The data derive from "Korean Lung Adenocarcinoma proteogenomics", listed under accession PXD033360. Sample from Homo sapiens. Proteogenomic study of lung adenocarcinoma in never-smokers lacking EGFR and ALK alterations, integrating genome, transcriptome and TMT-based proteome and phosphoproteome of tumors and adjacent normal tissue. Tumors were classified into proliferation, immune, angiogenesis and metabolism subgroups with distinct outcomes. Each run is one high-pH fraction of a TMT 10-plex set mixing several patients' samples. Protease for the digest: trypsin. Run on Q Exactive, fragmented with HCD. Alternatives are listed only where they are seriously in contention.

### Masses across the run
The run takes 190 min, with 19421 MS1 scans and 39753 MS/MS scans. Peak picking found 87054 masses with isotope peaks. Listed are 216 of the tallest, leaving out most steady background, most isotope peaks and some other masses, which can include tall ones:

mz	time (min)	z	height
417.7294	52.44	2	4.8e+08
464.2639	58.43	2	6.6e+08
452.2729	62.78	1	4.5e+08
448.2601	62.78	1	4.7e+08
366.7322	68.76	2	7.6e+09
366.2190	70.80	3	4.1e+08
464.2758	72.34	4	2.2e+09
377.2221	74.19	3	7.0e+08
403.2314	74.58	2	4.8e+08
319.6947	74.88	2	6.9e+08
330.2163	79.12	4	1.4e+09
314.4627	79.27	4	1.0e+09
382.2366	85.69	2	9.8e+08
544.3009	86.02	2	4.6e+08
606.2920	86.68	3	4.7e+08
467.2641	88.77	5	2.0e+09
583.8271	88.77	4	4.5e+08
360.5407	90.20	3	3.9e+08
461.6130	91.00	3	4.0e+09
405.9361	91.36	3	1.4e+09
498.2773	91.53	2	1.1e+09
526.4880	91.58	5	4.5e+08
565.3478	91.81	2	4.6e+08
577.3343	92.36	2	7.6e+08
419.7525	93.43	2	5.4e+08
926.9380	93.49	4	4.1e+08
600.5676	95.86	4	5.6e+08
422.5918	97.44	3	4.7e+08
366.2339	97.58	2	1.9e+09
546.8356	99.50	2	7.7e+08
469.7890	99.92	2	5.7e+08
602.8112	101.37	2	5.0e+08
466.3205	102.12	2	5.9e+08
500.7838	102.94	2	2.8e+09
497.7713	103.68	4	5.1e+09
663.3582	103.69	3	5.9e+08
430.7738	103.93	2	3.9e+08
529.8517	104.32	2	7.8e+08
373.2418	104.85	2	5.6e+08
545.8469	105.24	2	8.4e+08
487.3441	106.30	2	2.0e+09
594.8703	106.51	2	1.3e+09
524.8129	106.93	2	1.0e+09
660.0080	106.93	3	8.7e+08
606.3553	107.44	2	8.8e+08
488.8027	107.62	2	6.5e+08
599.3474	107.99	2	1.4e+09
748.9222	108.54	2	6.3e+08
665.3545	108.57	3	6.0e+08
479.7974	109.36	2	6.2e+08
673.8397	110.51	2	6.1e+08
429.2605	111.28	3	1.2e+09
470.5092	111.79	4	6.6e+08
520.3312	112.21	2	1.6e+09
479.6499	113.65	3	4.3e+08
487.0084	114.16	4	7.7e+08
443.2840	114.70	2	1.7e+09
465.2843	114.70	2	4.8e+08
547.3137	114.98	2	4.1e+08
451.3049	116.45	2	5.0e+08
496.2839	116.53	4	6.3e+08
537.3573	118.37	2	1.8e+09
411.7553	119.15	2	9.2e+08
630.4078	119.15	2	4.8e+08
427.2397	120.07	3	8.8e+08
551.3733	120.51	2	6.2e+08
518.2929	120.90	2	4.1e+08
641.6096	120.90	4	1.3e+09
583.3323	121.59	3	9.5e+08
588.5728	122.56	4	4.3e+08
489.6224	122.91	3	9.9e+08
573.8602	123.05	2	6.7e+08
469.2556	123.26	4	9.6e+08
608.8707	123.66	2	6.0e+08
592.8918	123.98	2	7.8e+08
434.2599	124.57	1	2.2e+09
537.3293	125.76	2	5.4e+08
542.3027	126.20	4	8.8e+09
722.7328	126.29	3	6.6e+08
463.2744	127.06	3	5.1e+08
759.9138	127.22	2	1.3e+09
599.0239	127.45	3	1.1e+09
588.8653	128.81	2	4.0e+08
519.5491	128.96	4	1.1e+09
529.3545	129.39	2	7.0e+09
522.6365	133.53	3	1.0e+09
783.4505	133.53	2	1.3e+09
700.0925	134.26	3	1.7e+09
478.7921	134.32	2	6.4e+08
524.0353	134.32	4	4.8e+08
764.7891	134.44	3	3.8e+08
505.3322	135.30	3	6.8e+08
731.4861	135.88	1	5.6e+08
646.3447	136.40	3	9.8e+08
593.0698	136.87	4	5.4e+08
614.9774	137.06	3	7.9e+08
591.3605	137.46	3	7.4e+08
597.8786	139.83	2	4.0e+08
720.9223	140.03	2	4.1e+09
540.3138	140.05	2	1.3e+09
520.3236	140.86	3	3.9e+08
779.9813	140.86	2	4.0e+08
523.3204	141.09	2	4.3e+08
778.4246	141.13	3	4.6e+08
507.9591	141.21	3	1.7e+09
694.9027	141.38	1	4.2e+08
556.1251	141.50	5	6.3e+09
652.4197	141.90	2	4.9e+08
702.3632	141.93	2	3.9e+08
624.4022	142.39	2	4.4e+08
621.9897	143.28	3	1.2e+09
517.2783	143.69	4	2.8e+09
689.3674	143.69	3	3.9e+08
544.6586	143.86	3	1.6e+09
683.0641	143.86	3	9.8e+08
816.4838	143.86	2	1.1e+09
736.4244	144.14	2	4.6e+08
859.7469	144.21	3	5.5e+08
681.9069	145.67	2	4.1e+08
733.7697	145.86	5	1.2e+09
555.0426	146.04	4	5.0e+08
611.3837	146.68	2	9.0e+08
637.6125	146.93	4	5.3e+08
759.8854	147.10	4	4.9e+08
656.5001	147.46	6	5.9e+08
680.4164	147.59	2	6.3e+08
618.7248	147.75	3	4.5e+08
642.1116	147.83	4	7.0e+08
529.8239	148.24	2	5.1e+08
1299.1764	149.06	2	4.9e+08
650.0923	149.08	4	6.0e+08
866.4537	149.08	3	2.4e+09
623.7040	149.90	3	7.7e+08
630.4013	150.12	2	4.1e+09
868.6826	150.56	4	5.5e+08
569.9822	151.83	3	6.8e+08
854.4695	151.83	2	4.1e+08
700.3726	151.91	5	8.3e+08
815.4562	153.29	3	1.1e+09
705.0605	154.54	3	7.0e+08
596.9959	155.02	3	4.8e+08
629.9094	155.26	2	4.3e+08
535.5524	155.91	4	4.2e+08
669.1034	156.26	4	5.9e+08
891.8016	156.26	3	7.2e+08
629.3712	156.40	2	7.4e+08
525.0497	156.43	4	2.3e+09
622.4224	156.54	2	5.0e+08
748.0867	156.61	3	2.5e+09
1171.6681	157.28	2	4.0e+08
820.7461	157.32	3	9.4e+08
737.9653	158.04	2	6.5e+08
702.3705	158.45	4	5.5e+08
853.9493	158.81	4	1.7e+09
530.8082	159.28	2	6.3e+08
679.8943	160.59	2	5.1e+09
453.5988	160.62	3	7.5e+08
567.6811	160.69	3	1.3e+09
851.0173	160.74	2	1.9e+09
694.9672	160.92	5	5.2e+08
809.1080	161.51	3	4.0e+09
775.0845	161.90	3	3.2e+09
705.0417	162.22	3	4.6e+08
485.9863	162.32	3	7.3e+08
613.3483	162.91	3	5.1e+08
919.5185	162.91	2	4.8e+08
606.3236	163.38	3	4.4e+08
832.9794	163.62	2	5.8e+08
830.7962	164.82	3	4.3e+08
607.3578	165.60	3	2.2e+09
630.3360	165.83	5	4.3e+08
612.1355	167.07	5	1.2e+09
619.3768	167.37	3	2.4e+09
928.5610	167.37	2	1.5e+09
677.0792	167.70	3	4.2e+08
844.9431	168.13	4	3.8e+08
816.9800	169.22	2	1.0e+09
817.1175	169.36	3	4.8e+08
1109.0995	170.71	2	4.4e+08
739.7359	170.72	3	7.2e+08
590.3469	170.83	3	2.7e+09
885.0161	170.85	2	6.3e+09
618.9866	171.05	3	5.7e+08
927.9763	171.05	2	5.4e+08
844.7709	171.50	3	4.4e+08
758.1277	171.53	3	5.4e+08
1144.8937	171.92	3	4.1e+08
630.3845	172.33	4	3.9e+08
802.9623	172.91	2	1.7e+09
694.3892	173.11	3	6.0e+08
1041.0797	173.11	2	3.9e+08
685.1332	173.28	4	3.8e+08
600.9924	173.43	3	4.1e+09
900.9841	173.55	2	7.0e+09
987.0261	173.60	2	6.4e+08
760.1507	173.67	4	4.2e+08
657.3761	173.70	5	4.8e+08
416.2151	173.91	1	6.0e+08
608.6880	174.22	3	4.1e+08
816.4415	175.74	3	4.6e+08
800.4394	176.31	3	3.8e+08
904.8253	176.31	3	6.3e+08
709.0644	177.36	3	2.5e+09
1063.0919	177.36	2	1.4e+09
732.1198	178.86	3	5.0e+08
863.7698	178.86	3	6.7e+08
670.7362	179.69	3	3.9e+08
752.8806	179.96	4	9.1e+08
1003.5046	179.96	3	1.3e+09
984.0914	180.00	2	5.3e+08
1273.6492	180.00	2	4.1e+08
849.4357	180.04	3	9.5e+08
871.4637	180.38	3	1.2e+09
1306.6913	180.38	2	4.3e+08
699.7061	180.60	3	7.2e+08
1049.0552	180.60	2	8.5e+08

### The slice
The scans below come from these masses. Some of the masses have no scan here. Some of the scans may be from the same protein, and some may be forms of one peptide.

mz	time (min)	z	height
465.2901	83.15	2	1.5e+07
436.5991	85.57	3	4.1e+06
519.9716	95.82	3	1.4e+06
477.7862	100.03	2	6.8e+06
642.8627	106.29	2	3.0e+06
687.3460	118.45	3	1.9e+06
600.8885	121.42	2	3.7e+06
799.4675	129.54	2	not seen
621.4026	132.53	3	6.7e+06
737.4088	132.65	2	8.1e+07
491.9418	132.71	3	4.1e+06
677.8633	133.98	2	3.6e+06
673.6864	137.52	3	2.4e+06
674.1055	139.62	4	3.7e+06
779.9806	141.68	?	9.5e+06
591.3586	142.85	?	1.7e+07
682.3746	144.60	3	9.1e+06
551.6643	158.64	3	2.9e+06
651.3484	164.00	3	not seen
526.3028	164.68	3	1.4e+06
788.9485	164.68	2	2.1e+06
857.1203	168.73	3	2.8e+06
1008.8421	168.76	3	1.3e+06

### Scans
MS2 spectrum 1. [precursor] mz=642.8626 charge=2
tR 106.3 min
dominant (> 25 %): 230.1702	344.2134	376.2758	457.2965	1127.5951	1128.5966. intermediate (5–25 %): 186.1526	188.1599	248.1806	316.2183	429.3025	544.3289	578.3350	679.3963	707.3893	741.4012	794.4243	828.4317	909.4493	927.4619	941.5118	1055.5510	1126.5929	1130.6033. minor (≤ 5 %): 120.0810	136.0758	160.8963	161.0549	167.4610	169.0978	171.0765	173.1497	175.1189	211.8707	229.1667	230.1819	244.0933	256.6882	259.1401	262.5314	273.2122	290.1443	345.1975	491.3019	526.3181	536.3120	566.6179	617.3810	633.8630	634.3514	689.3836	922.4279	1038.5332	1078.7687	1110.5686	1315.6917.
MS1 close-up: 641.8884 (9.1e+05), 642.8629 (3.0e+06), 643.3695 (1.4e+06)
Candidates, best first:
1) (+229.16)-NISYSDK(+229.16) (confident)
From: Merlin (NF2, P35240)
Fragment annotation:
- intact tag, 230.1702
- y1, 376.2758
- b1, 344.2134
- b2, 457.2965
- b3, 544.3289
- y5, 828.4317
- b6, 909.4493
- a2, 429.3025
- y3, 578.3350
- y4, 741.4012
- a1, 316.2183
- a4, 679.3963
- y6, 941.5118
- b4, 707.3893
- b5, 794.4243
- precursor-NH3++, 634.3514
- b3-H2O, 526.3181
- y2, 491.3019
- precursor-H2O++, 633.8630
- b4-H2O, 689.3836
- imm Y, 136.0758

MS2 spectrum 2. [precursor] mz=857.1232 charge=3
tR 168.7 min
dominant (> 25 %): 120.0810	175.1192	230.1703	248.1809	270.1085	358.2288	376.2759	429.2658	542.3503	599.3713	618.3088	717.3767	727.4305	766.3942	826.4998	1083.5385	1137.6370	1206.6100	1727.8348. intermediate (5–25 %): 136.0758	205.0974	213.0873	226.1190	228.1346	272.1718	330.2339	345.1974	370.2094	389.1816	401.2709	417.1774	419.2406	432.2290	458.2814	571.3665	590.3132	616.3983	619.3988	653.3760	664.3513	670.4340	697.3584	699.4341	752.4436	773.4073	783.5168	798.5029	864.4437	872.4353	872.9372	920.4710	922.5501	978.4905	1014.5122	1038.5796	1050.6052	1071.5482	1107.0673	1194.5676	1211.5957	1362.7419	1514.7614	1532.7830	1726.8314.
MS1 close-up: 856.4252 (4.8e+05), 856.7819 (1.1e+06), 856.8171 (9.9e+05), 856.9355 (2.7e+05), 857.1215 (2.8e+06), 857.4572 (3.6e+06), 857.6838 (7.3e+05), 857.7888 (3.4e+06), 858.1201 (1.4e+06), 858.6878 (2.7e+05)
Candidates, best first:
1) (+229.16)-QALGQVPDGFVQYFTNRFPR (confident)
From: Serine/threonine-protein kinase/endoribonuclease IRE2 (ERN2, Q76MJ5)
Fragment annotation:
- b5, 727.4305
- y12++, 766.3942
- intact tag, 230.1703
- b6, 826.4998
- b1, 358.2288
- b2, 429.2658
- imm F, 120.0810
- b3, 542.3503
- b4, 599.3713
- y1, 175.1192
- int PDG, 270.1085
- y14-NH3 iso1, 1727.8348
- y8-NH3, 1083.5385
- a1, 330.2339
- y14-NH3, 1726.8314
- a5, 699.4341
- y2, 272.1718
- int PD, 213.0873
- y5++, 345.1974
- y9-NH3, 1211.5957
- y7-NH3, 920.4710
- b8, 1038.5796
- y14++ iso1, 872.9372
- a6, 798.5029
- int PDGF, 417.1774
- y3, 419.2406
- y12-NH3, 1514.7614
- imm Y, 136.0758
- int QV, 228.1346
- a2, 401.2709
- int GF, 205.0974
- y14++, 872.4353
- y6-NH3, 773.4073
- int ALGQ, 370.2094
- y10++, 664.3513
- y17++, 1014.5122

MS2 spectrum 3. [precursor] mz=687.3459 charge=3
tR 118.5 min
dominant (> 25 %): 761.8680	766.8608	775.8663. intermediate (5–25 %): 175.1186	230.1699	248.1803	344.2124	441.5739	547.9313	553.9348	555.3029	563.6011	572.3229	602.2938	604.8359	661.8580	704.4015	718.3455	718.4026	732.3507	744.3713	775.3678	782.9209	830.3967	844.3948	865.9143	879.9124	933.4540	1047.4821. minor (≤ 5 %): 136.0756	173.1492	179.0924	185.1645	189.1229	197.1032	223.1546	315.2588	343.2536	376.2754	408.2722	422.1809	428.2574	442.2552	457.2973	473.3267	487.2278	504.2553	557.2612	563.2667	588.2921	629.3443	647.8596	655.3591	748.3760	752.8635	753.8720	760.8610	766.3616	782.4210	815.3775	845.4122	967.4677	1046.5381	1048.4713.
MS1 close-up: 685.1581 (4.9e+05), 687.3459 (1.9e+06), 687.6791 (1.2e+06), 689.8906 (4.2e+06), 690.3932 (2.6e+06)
Candidates, best first:
1) (+229.16)-NIDDGTSDRPYSHALVA (confident)
From: Large ribosomal subunit protein eL27 (RPL27, P61353)
Fragment annotation:
- b12++, 775.8663
- b12-H2O++, 766.8608
- intact tag, 230.1699
- b11++, 732.3507
- b13++, 844.3948
- b3, 572.3229
- b9++, 602.2938
- b5, 744.3713
- b1, 344.2124
- b8, 1047.4821
- b14++, 879.9124
- b2, 457.2973
- y2, 189.1229
- b6, 845.4122
- int RPYS, 504.2553
- imm Y, 136.0756

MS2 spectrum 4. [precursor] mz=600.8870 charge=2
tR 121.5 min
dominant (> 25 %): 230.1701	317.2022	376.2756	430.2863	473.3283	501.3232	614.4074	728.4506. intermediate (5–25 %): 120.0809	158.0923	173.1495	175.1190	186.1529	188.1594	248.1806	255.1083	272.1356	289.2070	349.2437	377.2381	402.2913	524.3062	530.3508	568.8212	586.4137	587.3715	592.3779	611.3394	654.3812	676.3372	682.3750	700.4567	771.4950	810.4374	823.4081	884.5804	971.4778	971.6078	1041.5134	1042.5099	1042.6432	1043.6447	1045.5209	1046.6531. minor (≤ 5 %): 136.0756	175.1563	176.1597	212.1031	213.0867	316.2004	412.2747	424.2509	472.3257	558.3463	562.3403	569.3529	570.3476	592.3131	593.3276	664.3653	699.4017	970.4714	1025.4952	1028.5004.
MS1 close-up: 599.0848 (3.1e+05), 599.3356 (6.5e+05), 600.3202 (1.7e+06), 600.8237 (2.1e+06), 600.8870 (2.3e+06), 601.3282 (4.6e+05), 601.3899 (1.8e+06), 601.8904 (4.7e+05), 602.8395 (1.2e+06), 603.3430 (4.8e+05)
Candidates, best first:
1) (+229.16)-SLAINPK(+229.16) (confident)
From: Talin-2 (TLN2, Q9Y4G6)
Fragment annotation:
- intact tag, 230.1701
- y2, 473.3283
- b3, 501.3232
- b5, 728.4506
- b1, 317.2022
- y1, 376.2756
- b4, 614.4074
- b2, 430.2863
- y3, 587.3715
- y4, 700.4567
- a2, 402.2913
- y5, 771.4950
- a1, 289.2070
- y6, 884.5804
- a4, 586.4137
- precursor-NH3++, 592.3779
- int NP, 212.1031
- y3-NH3, 570.3476
- b2-H2O, 412.2747

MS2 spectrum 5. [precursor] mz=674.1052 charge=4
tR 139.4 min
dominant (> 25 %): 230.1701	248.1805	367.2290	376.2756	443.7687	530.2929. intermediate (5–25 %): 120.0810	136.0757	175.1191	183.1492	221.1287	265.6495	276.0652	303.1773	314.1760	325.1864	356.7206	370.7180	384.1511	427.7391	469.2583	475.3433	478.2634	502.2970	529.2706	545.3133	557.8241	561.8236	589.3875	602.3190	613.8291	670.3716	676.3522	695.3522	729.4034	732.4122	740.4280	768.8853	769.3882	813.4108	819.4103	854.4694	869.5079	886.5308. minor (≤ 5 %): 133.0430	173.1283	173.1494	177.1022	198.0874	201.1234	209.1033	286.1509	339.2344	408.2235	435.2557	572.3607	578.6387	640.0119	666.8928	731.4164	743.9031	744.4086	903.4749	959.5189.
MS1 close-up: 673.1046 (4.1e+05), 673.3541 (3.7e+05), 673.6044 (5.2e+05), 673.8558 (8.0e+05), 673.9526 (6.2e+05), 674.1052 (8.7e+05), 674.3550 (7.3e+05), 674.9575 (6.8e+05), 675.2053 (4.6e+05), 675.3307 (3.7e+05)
Candidates, best first:
1) (+229.16)-HYPLNTVTFC(+57.02)DLDPQERK(+229.16) via the M+2 peak (confident)
From: Tensin-1 (TNS1, Q9HBL0)
Fragment annotation:
- y5++, 443.7687
- b2, 530.2929
- intact tag, 230.1701
- y1, 376.2756
- b1, 367.2290
- imm F, 120.0810
- b6-H2O++, 469.2583
- y11++, 819.4103
- y5, 886.5308
- b4, 740.4280
- b3++, 314.1760
- y9++, 695.3522
- imm Y, 136.0757
- b5++, 427.7391
- b4++, 370.7180
- y10++ iso1, 769.3882
- a2, 502.2970
- y7++, 557.8241
- int PLN, 325.1864
- b2++, 265.6495
- b6++, 478.2634
- int C(+57.02)D, 276.0652
- y10++, 768.8853
- y5-NH3, 869.5079
- b5, 854.4694
- int ER, 286.1509
- a1, 339.2344
- y5-NH3++, 435.2557
- int TV-CO, 173.1283
- int TV, 201.1234
- imm C(cam), 133.0430

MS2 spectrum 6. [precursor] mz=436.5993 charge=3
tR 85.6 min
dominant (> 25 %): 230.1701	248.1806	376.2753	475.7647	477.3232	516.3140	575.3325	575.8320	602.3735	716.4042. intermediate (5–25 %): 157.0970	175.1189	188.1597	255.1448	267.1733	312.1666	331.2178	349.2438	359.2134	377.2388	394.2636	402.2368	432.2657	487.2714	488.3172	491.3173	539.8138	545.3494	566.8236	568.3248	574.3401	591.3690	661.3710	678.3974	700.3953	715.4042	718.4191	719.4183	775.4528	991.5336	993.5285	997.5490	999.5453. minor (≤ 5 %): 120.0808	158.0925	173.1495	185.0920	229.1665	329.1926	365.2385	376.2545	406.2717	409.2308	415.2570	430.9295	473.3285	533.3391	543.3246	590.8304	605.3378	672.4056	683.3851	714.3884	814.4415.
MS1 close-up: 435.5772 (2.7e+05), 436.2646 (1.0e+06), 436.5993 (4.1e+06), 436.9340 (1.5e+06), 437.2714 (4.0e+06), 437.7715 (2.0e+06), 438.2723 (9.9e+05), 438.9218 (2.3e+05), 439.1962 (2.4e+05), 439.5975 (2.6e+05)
Candidates, best first:
1) (+229.16)-FRPSNTK(+229.16) (confident)
From: Wings apart-like protein homolog (WAPL, Q7Z5K2)
Fragment annotation:
- intact tag, 230.1701
- b2-NH3, 516.3140
- y1, 376.2753
- y2, 477.3232
- y5, 775.4528
- y3, 591.3690
- b1, 377.2388
- b2++, 267.1733
- b4-NH3, 700.3953
- b4++, 359.2134
- y4, 678.3974
- y3-NH3, 574.3401
- y4-NH3, 661.3710
- a1, 349.2438
- b2, 533.3391
- imm F, 120.0808
- b5-NH3, 814.4415

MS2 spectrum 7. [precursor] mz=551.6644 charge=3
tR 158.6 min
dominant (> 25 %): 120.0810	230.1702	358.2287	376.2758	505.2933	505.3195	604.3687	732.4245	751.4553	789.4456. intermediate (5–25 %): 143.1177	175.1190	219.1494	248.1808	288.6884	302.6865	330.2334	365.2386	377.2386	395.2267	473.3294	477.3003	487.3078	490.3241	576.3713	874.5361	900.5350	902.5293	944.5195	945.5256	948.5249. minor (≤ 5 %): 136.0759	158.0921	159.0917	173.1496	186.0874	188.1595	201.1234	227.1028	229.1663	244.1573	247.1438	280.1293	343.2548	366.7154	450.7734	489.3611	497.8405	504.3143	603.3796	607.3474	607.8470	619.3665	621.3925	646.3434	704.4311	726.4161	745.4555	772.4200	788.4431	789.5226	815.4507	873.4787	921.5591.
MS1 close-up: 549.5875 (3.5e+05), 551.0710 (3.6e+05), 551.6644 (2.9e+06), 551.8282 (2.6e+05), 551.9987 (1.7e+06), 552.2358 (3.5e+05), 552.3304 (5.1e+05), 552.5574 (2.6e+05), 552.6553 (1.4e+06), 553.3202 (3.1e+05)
Candidates, best first:
1) (+229.16)-QFVQGIFVEK(+229.16) (confident)
From: Ras-related protein Rap-1A (RAP1A, P62834) (or a close relative)
Fragment annotation:
- b5, 789.4456
- y1, 376.2758
- y2, 505.3195
- imm F, 120.0810
- intact tag, 230.1702
- b3, 604.3687
- y4, 751.4553
- b1, 358.2287
- b4, 732.4245
- b2, 505.2933
- b6, 902.5293
- int FV-CO, 219.1494
- y2-H2O, 487.3078
- a3, 576.3713
- a2, 477.3003
- a6, 874.5361
- a1, 330.2334
- a4, 704.4311
- int QG, 186.0874
- int QG-CO, 158.0921
- b5-NH3, 772.4200
- y6, 921.5591
- int FV, 247.1438
- y2-H2O++, 244.1573

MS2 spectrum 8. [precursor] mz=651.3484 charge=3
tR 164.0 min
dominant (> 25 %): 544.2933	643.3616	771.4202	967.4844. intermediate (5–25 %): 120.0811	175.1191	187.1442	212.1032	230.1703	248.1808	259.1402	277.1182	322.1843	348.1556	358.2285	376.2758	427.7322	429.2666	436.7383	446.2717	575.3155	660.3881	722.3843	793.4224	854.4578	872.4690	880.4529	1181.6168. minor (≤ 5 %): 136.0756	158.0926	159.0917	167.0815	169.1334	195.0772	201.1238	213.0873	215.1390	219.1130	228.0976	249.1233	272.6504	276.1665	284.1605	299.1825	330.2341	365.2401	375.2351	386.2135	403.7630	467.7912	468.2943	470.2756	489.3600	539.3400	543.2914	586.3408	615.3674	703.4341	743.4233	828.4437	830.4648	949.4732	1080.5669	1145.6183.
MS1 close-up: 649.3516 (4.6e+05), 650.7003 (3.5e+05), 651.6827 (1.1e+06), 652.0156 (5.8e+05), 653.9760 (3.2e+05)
Candidates, best first:
1) (+229.16)-QADVQTLSSAFEAVTR (confident)
From: Membrane-associated phosphatidylinositol transfer protein 1 (PITPNM1, O00562)
Fragment annotation:
- b3, 544.2933
- b4, 643.3616
- y9, 967.4844
- b5, 771.4202
- intact tag, 230.1703
- b6-H2O, 854.4578
- y6, 722.3843
- y4, 446.2717
- y8, 880.4529
- y1, 175.1191
- imm F, 120.0811
- b6, 872.4690
- y7, 793.4224
- y5, 575.3155
- b1, 358.2285
- int AFE, 348.1556
- b2, 429.2666
- int FE, 277.1182
- y2-NH3, 259.1402
- int TL-CO, 187.1442
- y11, 1181.6168
- y10, 1080.5669
- y2, 276.1665
- int LS, 201.1238
- y3, 375.2351
- a5, 743.4233
- y1-NH3, 158.0926
- a4, 615.3674
- a1, 330.2341
- int TL, 215.1390
- y9-H2O, 949.4732
- int FE-CO, 249.1233
- int AF, 219.1130

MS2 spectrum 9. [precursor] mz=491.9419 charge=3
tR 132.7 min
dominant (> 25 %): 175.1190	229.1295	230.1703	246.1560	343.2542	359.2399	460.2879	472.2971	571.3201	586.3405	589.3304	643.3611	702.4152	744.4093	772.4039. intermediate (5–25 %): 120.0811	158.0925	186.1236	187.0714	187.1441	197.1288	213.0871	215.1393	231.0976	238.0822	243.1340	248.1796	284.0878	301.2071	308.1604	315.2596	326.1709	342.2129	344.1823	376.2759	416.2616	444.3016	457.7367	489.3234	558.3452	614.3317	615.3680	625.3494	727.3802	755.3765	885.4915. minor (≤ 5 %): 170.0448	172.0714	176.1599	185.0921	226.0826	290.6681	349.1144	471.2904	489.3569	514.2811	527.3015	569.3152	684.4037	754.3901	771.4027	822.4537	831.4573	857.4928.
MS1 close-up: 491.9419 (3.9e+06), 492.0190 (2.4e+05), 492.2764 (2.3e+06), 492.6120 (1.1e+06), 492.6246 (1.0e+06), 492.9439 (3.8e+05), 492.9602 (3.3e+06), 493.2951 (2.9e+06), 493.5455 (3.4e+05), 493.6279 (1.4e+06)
Candidates, best first:
1) (+229.16)-LENGEIETIAR (confident)
From: Adipocyte plasma membrane-associated protein (APMAP, Q9HDC9)
Fragment annotation:
- y5, 589.3304
- b5, 772.4039
- y4, 460.2879
- b4, 643.3611
- b2, 472.2971
- a5, 744.4093
- b1, 343.2542
- y1, 175.1190
- y6, 702.4152
- b3, 586.3405
- intact tag, 230.1703
- y5-H2O, 571.3201
- y2, 246.1560
- y2-NH3, 229.1295
- y3, 359.2399
- a1, 315.2596
- b5-NH3, 755.3765
- int TI, 215.1393
- a2, 444.3016
- int EI, 243.1340
- int IET-H2O, 326.1709
- a4, 615.3680
- int TI-CO, 187.1441
- y1-NH3, 158.0925
- int ET-H2O, 213.0871
- int TI-H2O, 197.1288
- int IET, 344.1823
- a3, 558.3452
- int ET, 231.0976
- y3-NH3, 342.2129
- b4-H2O, 625.3494
- b6, 885.4915
- int GE, 187.0714
- b5-H2O, 754.3901
- y6-H2O, 684.4037
- y7, 831.4573
- int NG, 172.0714
- a6, 857.4928
- b3-NH3, 569.3152

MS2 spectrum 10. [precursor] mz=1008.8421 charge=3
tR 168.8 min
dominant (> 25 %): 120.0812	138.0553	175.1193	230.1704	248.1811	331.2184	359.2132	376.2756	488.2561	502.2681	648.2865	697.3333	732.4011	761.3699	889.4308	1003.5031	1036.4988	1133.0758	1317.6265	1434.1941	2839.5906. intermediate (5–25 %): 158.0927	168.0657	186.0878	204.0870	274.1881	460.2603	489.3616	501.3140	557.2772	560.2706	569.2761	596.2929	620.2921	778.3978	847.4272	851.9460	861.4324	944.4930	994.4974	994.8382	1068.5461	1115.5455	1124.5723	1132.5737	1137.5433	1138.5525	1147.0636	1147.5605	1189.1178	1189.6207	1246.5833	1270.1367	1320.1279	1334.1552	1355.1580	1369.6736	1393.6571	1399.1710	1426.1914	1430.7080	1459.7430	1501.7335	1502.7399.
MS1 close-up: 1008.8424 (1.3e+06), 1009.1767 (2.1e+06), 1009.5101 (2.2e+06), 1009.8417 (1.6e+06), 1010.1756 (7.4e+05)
Candidates, best first:
1) (+229.16)-EEC(+57.02)LQFTANALALAMERDGSSGGVIR (confident)
From: Proteasome subunit beta type-6 (PSMB6, P28072)
Fragment annotation:
- intact tag, 230.1704
- y8, 732.4011
- y1, 175.1193
- b5, 889.4308
- b3, 648.2865
- b4, 761.3699
- b1, 359.2132
- imm F, 120.0812
- b2, 488.2561
- y10++, 502.2681
- b6, 1036.4988
- y13-NH3, 1317.6265
- a1, 331.2184
- y12-NH3, 1246.5833
- b18-NH3++, 1138.5525
- a3, 620.2921
- y9, 847.4272
- a2, 460.2603
- y11-NH3, 1115.5455
- b18++ iso1, 1147.5605
- y23++ iso1, 1189.6207
- y11, 1132.5737
- y21++, 1068.5461
- y1-NH3, 158.0927
- y5, 501.3140
- y14-NH3, 1430.7080
- b18++, 1147.0636
- y23++, 1189.1178
- y15-NH3, 1501.7335
- b7, 1137.5433
- y19++, 944.4930
- b10, 1393.6571
- a5, 861.4324
- y17++, 851.9460
- int AN, 186.0878

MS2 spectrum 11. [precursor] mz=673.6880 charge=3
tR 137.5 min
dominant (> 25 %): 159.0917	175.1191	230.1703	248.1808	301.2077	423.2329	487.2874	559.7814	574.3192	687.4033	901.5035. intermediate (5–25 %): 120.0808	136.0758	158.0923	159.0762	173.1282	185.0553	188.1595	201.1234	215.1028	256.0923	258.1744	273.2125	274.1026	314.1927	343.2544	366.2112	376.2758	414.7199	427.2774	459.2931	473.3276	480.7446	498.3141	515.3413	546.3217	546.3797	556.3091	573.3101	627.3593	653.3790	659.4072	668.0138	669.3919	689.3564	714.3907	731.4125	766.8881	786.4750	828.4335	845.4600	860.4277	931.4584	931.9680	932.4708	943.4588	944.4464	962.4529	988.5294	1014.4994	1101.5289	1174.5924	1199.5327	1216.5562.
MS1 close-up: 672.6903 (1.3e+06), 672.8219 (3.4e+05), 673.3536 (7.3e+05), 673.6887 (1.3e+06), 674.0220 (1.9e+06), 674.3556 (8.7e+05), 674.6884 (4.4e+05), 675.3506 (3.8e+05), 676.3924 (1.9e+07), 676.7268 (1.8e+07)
Candidates, best first:
1) (+229.16)-AWSLVDSADNSEAIRR (confident)
From: Aftiphilin (AFTPH, Q6ULP2)
Fragment annotation:
- intact tag, 230.1703
- b4, 687.4033
- b3, 574.3192
- y1, 175.1191
- y7++, 423.2329
- y10++, 559.7814
- b1, 301.2077
- b6, 901.5035
- imm W, 159.0917
- b2, 487.2874
- b5, 786.4750
- a1, 273.2125
- y7-NH3, 828.4335
- b3-H2O, 556.3091
- y4++, 258.1744
- y4-NH3, 498.3141
- a4, 659.4072
- y8-NH3, 943.4588
- b4-H2O, 669.3919
- y7-NH3++, 414.7199
- b9, 1174.5924
- y5-NH3, 627.3593
- y6-NH3, 714.3907
- y11-NH3, 1216.5562
- y7, 845.4600
- a2, 459.2931
- y4, 515.3413
- y10-NH3, 1101.5289
- y9-NH3, 1014.4994
- int VD, 215.1028
- y14++, 766.8881
- y6++, 366.2112
- int SL, 201.1234
- a3, 546.3217
- y3-NH3, 427.2774
- precursor-NH3+++, 668.0138
- b7, 988.5294
- y1-NH3, 158.0923
- int DSA, 274.1026
- y2-NH3, 314.1927
- int SA, 159.0762
- int DSA-H2O, 256.0923
- int SL-CO, 173.1282
- y6, 731.4125
- y8++, 480.7446

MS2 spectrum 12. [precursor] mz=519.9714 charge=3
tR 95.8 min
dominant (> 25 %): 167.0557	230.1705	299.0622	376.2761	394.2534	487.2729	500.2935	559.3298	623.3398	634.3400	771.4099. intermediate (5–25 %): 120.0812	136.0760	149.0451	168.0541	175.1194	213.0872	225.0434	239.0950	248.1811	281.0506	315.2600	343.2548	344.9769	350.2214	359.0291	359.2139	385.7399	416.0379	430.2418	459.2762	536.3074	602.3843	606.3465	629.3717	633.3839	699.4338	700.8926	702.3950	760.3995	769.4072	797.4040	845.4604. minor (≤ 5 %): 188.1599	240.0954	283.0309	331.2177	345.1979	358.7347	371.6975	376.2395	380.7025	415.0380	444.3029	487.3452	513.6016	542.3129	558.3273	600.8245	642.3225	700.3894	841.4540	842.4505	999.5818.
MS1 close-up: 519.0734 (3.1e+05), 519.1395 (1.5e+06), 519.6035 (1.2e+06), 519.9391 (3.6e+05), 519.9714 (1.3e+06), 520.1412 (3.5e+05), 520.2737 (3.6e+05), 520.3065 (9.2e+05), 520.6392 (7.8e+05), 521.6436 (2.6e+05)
Candidates, best first: none found

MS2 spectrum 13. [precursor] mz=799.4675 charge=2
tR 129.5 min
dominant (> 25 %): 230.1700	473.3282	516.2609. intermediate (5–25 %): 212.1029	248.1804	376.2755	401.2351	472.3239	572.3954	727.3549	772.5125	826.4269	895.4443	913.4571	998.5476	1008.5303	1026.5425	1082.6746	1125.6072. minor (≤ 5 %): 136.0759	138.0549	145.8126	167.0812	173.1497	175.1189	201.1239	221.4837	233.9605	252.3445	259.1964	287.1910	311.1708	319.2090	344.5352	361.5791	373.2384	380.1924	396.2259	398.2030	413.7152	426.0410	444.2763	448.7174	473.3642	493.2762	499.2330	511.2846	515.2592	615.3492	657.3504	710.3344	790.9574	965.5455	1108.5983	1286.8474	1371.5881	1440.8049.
Candidates, best first:
1) (+229.16)-GNDPNVSLVPK(+229.16) (confident)
From: Protein PRRC2A (PRRC2A, P48634)
Fragment annotation:
- y2, 473.3282
- b3, 516.2609
- intact tag, 230.1700
- b8, 1026.5425
- b7, 913.4571
- y1, 376.2755
- b9, 1125.6072
- b5, 727.3549
- y8, 1082.6746
- y3, 572.3954
- b6, 826.4269
- b2, 401.2351
- y5, 772.5125
- int PN, 212.1029
- b7-H2O, 895.4443
- b8-H2O, 1008.5303
- a8, 998.5476
- int PNV, 311.1708
- b1, 287.1910
- a2, 373.2384
- int PNVS, 398.2030
- a1, 259.1964
- b3-NH3, 499.2330
- b5-NH3, 710.3344
- int PNVSL, 511.2846
- precursor-NH3++, 790.9574
- int SL, 201.1239

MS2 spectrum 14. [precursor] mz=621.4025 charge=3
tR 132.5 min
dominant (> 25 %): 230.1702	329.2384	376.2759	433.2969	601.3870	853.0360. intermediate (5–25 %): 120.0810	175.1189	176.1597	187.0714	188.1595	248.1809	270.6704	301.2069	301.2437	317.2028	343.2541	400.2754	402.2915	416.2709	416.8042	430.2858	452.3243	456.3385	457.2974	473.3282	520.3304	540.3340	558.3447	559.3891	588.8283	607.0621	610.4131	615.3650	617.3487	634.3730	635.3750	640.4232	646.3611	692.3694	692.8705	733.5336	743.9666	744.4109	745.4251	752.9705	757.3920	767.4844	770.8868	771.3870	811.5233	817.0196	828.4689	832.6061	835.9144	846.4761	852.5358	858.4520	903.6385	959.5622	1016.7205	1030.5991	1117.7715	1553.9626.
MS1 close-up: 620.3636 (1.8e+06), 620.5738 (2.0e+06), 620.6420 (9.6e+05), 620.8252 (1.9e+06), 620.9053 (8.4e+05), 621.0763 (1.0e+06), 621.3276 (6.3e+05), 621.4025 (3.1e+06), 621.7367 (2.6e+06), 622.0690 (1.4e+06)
Candidates, best first:
1) (+229.16)-VSTEVTLAVK(+229.16)K(+229.16) (confident)
From: Phosphatidylinositol-3-phosphatase SAC1 (SACM1L, Q9NTJ5)
Fragment annotation:
- intact tag, 230.1702
- y1, 376.2759
- b1, 329.2384
- a1, 301.2437
- b4, 646.3611
- y10++, 767.4844
- y2, 733.5336
- b5, 745.4251
- y4, 903.6385
- b6, 846.4761
- y6++, 559.3891
- y3, 832.6061
- y4++, 452.3243
- b8, 1030.5991
- y6, 1117.7715
- b6-H2O, 828.4689
- b2, 416.2709
- y3++, 416.8042
- b10++, 743.9666
- b7, 959.5622
- y5, 1016.7205
Likely also present: (+229.16)-VAGTGEGGLEEM(+15.99)VEELNSGK(+229.16), 4+, precursor 620.82. Ions: b2 400.2754, y2 433.2969, b3 457.2974, y3 520.3304, b4 558.3447, b5 615.3650, y4 634.3730, b6 744.4109, b8 858.4520

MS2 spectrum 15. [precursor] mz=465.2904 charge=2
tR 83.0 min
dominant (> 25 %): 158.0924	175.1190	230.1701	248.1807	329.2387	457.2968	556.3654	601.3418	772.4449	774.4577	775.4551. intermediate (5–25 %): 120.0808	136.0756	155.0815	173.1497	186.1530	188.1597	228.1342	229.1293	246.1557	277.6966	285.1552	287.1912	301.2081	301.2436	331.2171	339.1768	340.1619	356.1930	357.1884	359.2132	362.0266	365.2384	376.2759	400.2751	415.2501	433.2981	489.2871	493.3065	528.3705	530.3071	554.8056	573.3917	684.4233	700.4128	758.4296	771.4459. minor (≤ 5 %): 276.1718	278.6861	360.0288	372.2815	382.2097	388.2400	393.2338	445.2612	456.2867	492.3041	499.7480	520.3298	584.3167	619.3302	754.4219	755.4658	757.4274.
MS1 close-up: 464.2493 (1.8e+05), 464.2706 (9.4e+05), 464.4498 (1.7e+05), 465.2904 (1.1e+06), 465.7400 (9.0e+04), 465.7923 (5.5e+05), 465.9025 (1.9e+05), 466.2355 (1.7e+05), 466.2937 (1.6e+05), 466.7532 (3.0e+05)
Candidates, best first:
1) (+229.16)-VAGVQAR (confident)
From: Tensin-1 (TNS1, Q9HBL0)
Fragment annotation:
- intact tag, 230.1701
- b3, 457.2968
- y1, 175.1190
- b4, 556.3654
- y6, 601.3418
- b1, 329.2387
- y1-NH3, 158.0924
- b5, 684.4233
- a1, 301.2436
- a4, 528.3705
- b2, 400.2751
- y5, 530.3071
- int AGV, 228.1342
- int GVQ, 285.1552
- y2-NH3, 229.1293
- int AGVQ, 356.1930
- y3-NH3, 357.1884
- y2, 246.1557
- precursor-H2O++, 456.2867
- y6-NH3, 584.3167
- b6, 755.4658
- a2, 372.2815

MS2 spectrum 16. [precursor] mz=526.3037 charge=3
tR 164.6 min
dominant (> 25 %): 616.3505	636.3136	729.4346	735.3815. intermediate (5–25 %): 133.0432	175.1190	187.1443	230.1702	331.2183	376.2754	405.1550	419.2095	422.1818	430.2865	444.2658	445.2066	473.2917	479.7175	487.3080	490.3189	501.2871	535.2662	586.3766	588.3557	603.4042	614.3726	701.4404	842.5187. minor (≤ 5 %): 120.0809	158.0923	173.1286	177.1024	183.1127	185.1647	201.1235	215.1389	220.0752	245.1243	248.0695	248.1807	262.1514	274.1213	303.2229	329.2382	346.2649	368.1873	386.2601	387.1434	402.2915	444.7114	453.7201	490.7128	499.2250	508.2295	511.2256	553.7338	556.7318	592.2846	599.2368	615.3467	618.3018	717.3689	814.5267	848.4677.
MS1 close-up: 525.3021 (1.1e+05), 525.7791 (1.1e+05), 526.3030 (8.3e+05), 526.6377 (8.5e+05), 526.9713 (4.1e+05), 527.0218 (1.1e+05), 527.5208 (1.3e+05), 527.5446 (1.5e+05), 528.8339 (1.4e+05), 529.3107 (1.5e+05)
Candidates, best first:
1) (+229.16)-TVGELLVTIC(+57.02)SR (confident)
From: Talin-2 (TLN2, Q9Y4G6)
Fragment annotation:
- b4, 616.3505
- b5, 729.4346
- y5, 636.3136
- y6, 735.3815
- intact tag, 230.1702
- a4, 588.3557
- b6, 842.5187
- y3, 422.1818
- y4, 535.2662
- b3, 487.3080
- y3-NH3, 405.1550
- a5, 701.4404
- b2, 430.2865
- b1, 331.2183
- y1, 175.1190
- int TI-CO, 187.1443
- imm C(cam), 133.0432
- y2, 262.1514
- y1-NH3, 158.0923
- y7, 848.4677
- int C(+57.02)S, 248.0695
- y6-H2O, 717.3689
- y2-NH3, 245.1243
- int VT, 201.1235
- a2, 402.2915
- int IC(+57.02), 274.1213
- int TI, 215.1389
- a1, 303.2229
- int VT-CO, 173.1286
- a6, 814.5267
- int VT-H2O, 183.1127
- y5-H2O, 618.3018
- int C(+57.02)S-CO, 220.0752

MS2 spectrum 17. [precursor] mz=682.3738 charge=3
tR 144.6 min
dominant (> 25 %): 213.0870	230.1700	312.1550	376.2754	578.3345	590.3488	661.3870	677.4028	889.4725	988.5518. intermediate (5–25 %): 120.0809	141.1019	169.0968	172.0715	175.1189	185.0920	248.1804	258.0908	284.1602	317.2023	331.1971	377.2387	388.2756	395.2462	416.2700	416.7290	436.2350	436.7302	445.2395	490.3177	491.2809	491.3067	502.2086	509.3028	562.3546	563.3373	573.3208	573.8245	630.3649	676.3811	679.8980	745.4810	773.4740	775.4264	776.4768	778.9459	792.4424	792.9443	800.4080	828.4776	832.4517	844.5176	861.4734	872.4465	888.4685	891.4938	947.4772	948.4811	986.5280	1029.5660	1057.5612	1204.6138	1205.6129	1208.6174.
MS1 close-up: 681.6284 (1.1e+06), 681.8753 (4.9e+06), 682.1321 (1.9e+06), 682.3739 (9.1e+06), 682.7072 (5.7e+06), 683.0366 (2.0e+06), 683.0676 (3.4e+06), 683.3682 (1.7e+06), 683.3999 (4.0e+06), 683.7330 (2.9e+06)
Candidates, best first:
1) (+229.16)-FNVANGGPAPDVVSDK(+229.16) (confident)
From: Phosphoglucomutase-like protein 5 (PGM5, Q15124)
Fragment annotation:
- b7, 889.4725
- y3, 578.3345
- y1, 376.2754
- intact tag, 230.1700
- int PD, 213.0870
- y4, 677.4028
- b3, 590.3488
- y7, 988.5518
- int PDV, 312.1550
- b4, 661.3870
- imm F, 120.0809
- b9, 1057.5612
- b2, 491.2809
- b5, 775.4264
- b6, 832.4517
- b7-NH3, 872.4465
- y5, 776.4768
- a3, 562.3546
- a9, 1029.5660
- int PD-CO, 185.0920
- y6, 891.4938
- y2, 491.3067
- int NG, 172.0715
- int PA, 169.0968
- b1, 377.2387
- b3-NH3, 573.3208
- b8, 986.5280
- int PA-CO, 141.1019
- a7, 861.4734

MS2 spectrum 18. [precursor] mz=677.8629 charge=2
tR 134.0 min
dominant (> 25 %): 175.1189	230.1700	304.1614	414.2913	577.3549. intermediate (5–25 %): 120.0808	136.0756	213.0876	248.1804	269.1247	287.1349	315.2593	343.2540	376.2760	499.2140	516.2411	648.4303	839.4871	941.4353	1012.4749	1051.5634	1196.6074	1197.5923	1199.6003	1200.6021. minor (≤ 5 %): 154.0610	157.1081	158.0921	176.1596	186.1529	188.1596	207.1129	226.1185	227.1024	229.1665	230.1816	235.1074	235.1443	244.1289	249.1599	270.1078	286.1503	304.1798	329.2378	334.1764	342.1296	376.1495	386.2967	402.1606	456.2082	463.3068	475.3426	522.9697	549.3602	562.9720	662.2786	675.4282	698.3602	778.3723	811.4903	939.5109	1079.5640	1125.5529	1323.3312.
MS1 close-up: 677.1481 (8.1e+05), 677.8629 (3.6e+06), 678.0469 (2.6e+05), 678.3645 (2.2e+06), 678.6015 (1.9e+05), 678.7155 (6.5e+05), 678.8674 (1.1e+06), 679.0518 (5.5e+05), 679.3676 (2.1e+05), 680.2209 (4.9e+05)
Candidates, best first:
1) (+229.16)-IAYVYPDER (confident)
From: Histone-lysine N-methyltransferase SETD7 (SETD7, Q8WTS6)
Fragment annotation:
- y2, 304.1614
- intact tag, 230.1700
- b3, 577.3549
- y1, 175.1189
- b2, 414.2913
- b1, 343.2540
- a1, 315.2593
- y8, 1012.4749
- b5, 839.4871
- y4-NH3, 499.2140
- imm Y, 136.0756
- y2-NH3, 287.1349
- b7, 1051.5634
- int PD, 213.0876
- y4, 516.2411
- y7, 941.4353
- a3, 549.3602
- int PDE, 342.1296
- a5, 811.4903
- y2-H2O, 286.1503
- y5-NH3, 662.2786
- y6, 778.3723
- a2, 386.2967
- int AY, 235.1074
- y1-NH3, 158.0921
- int AYV, 334.1764
- y3-NH3, 402.1606
- int YPD, 376.1495
- y1-H2O, 157.1081
- int AY-CO, 207.1129

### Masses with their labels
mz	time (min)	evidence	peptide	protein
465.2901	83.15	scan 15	(+229.16)-VAGVQAR	TNS1
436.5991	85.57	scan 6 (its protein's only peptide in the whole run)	(+229.16)-FRPSNTK(+229.16)	WAPL (rests on one peptide)
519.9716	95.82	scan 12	unknown	-
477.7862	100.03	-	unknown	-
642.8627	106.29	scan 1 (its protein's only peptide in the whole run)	(+229.16)-NISYSDK(+229.16)	NF2 (rests on one peptide)
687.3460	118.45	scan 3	(+229.16)-NIDDGTSDRPYSHALVA	RPL27
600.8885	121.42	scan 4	(+229.16)-SLAINPK(+229.16)	TLN2
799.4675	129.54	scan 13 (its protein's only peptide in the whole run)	(+229.16)-GNDPNVSLVPK(+229.16)	PRRC2A (rests on one peptide)
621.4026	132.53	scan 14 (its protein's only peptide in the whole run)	(+229.16)-VSTEVTLAVK(+229.16)K(+229.16)	SACM1L (rests on one peptide)
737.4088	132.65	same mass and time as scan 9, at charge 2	(+229.16)-LENGEIETIAR	APMAP
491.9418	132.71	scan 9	(+229.16)-LENGEIETIAR	APMAP
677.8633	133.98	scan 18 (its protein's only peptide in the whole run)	(+229.16)-IAYVYPDER	SETD7 (rests on one peptide)
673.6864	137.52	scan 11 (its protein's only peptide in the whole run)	(+229.16)-AWSLVDSADNSEAIRR	AFTPH (rests on one peptide)
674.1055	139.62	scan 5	(+229.16)-HYPLNTVTFC(+57.02)DLDPQERK(+229.16) via the M+2 peak	TNS1
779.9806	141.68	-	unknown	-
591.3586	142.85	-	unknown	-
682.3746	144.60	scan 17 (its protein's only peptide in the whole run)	(+229.16)-FNVANGGPAPDVVSDK(+229.16)	PGM5 (rests on one peptide)
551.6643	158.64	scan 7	(+229.16)-QFVQGIFVEK(+229.16)	RAP1A (or a close relative)
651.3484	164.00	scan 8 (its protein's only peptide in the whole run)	(+229.16)-QADVQTLSSAFEAVTR	PITPNM1 (rests on one peptide)
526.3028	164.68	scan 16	(+229.16)-TVGELLVTIC(+57.02)SR	TLN2
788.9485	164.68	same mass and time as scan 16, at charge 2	(+229.16)-TVGELLVTIC(+57.02)SR	TLN2
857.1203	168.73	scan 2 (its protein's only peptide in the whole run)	(+229.16)-QALGQVPDGFVQYFTNRFPR	ERN2 (rests on one peptide)
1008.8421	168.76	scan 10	(+229.16)-EEC(+57.02)LQFTANALALAMERDGSSGGVIR	PSMB6

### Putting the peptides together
- Scans 4 and 16: 2 peptides of Talin-2 (TLN2, Q9Y4G6). These scans cover residues 109-120 and 1621-1627 of its 2542 residues.
- Scans 5 and 15: 2 peptides of Tensin-1 (TNS1, Q9HBL0). These scans cover residues 1001-1007 and 1764-1781 of its 1839 residues.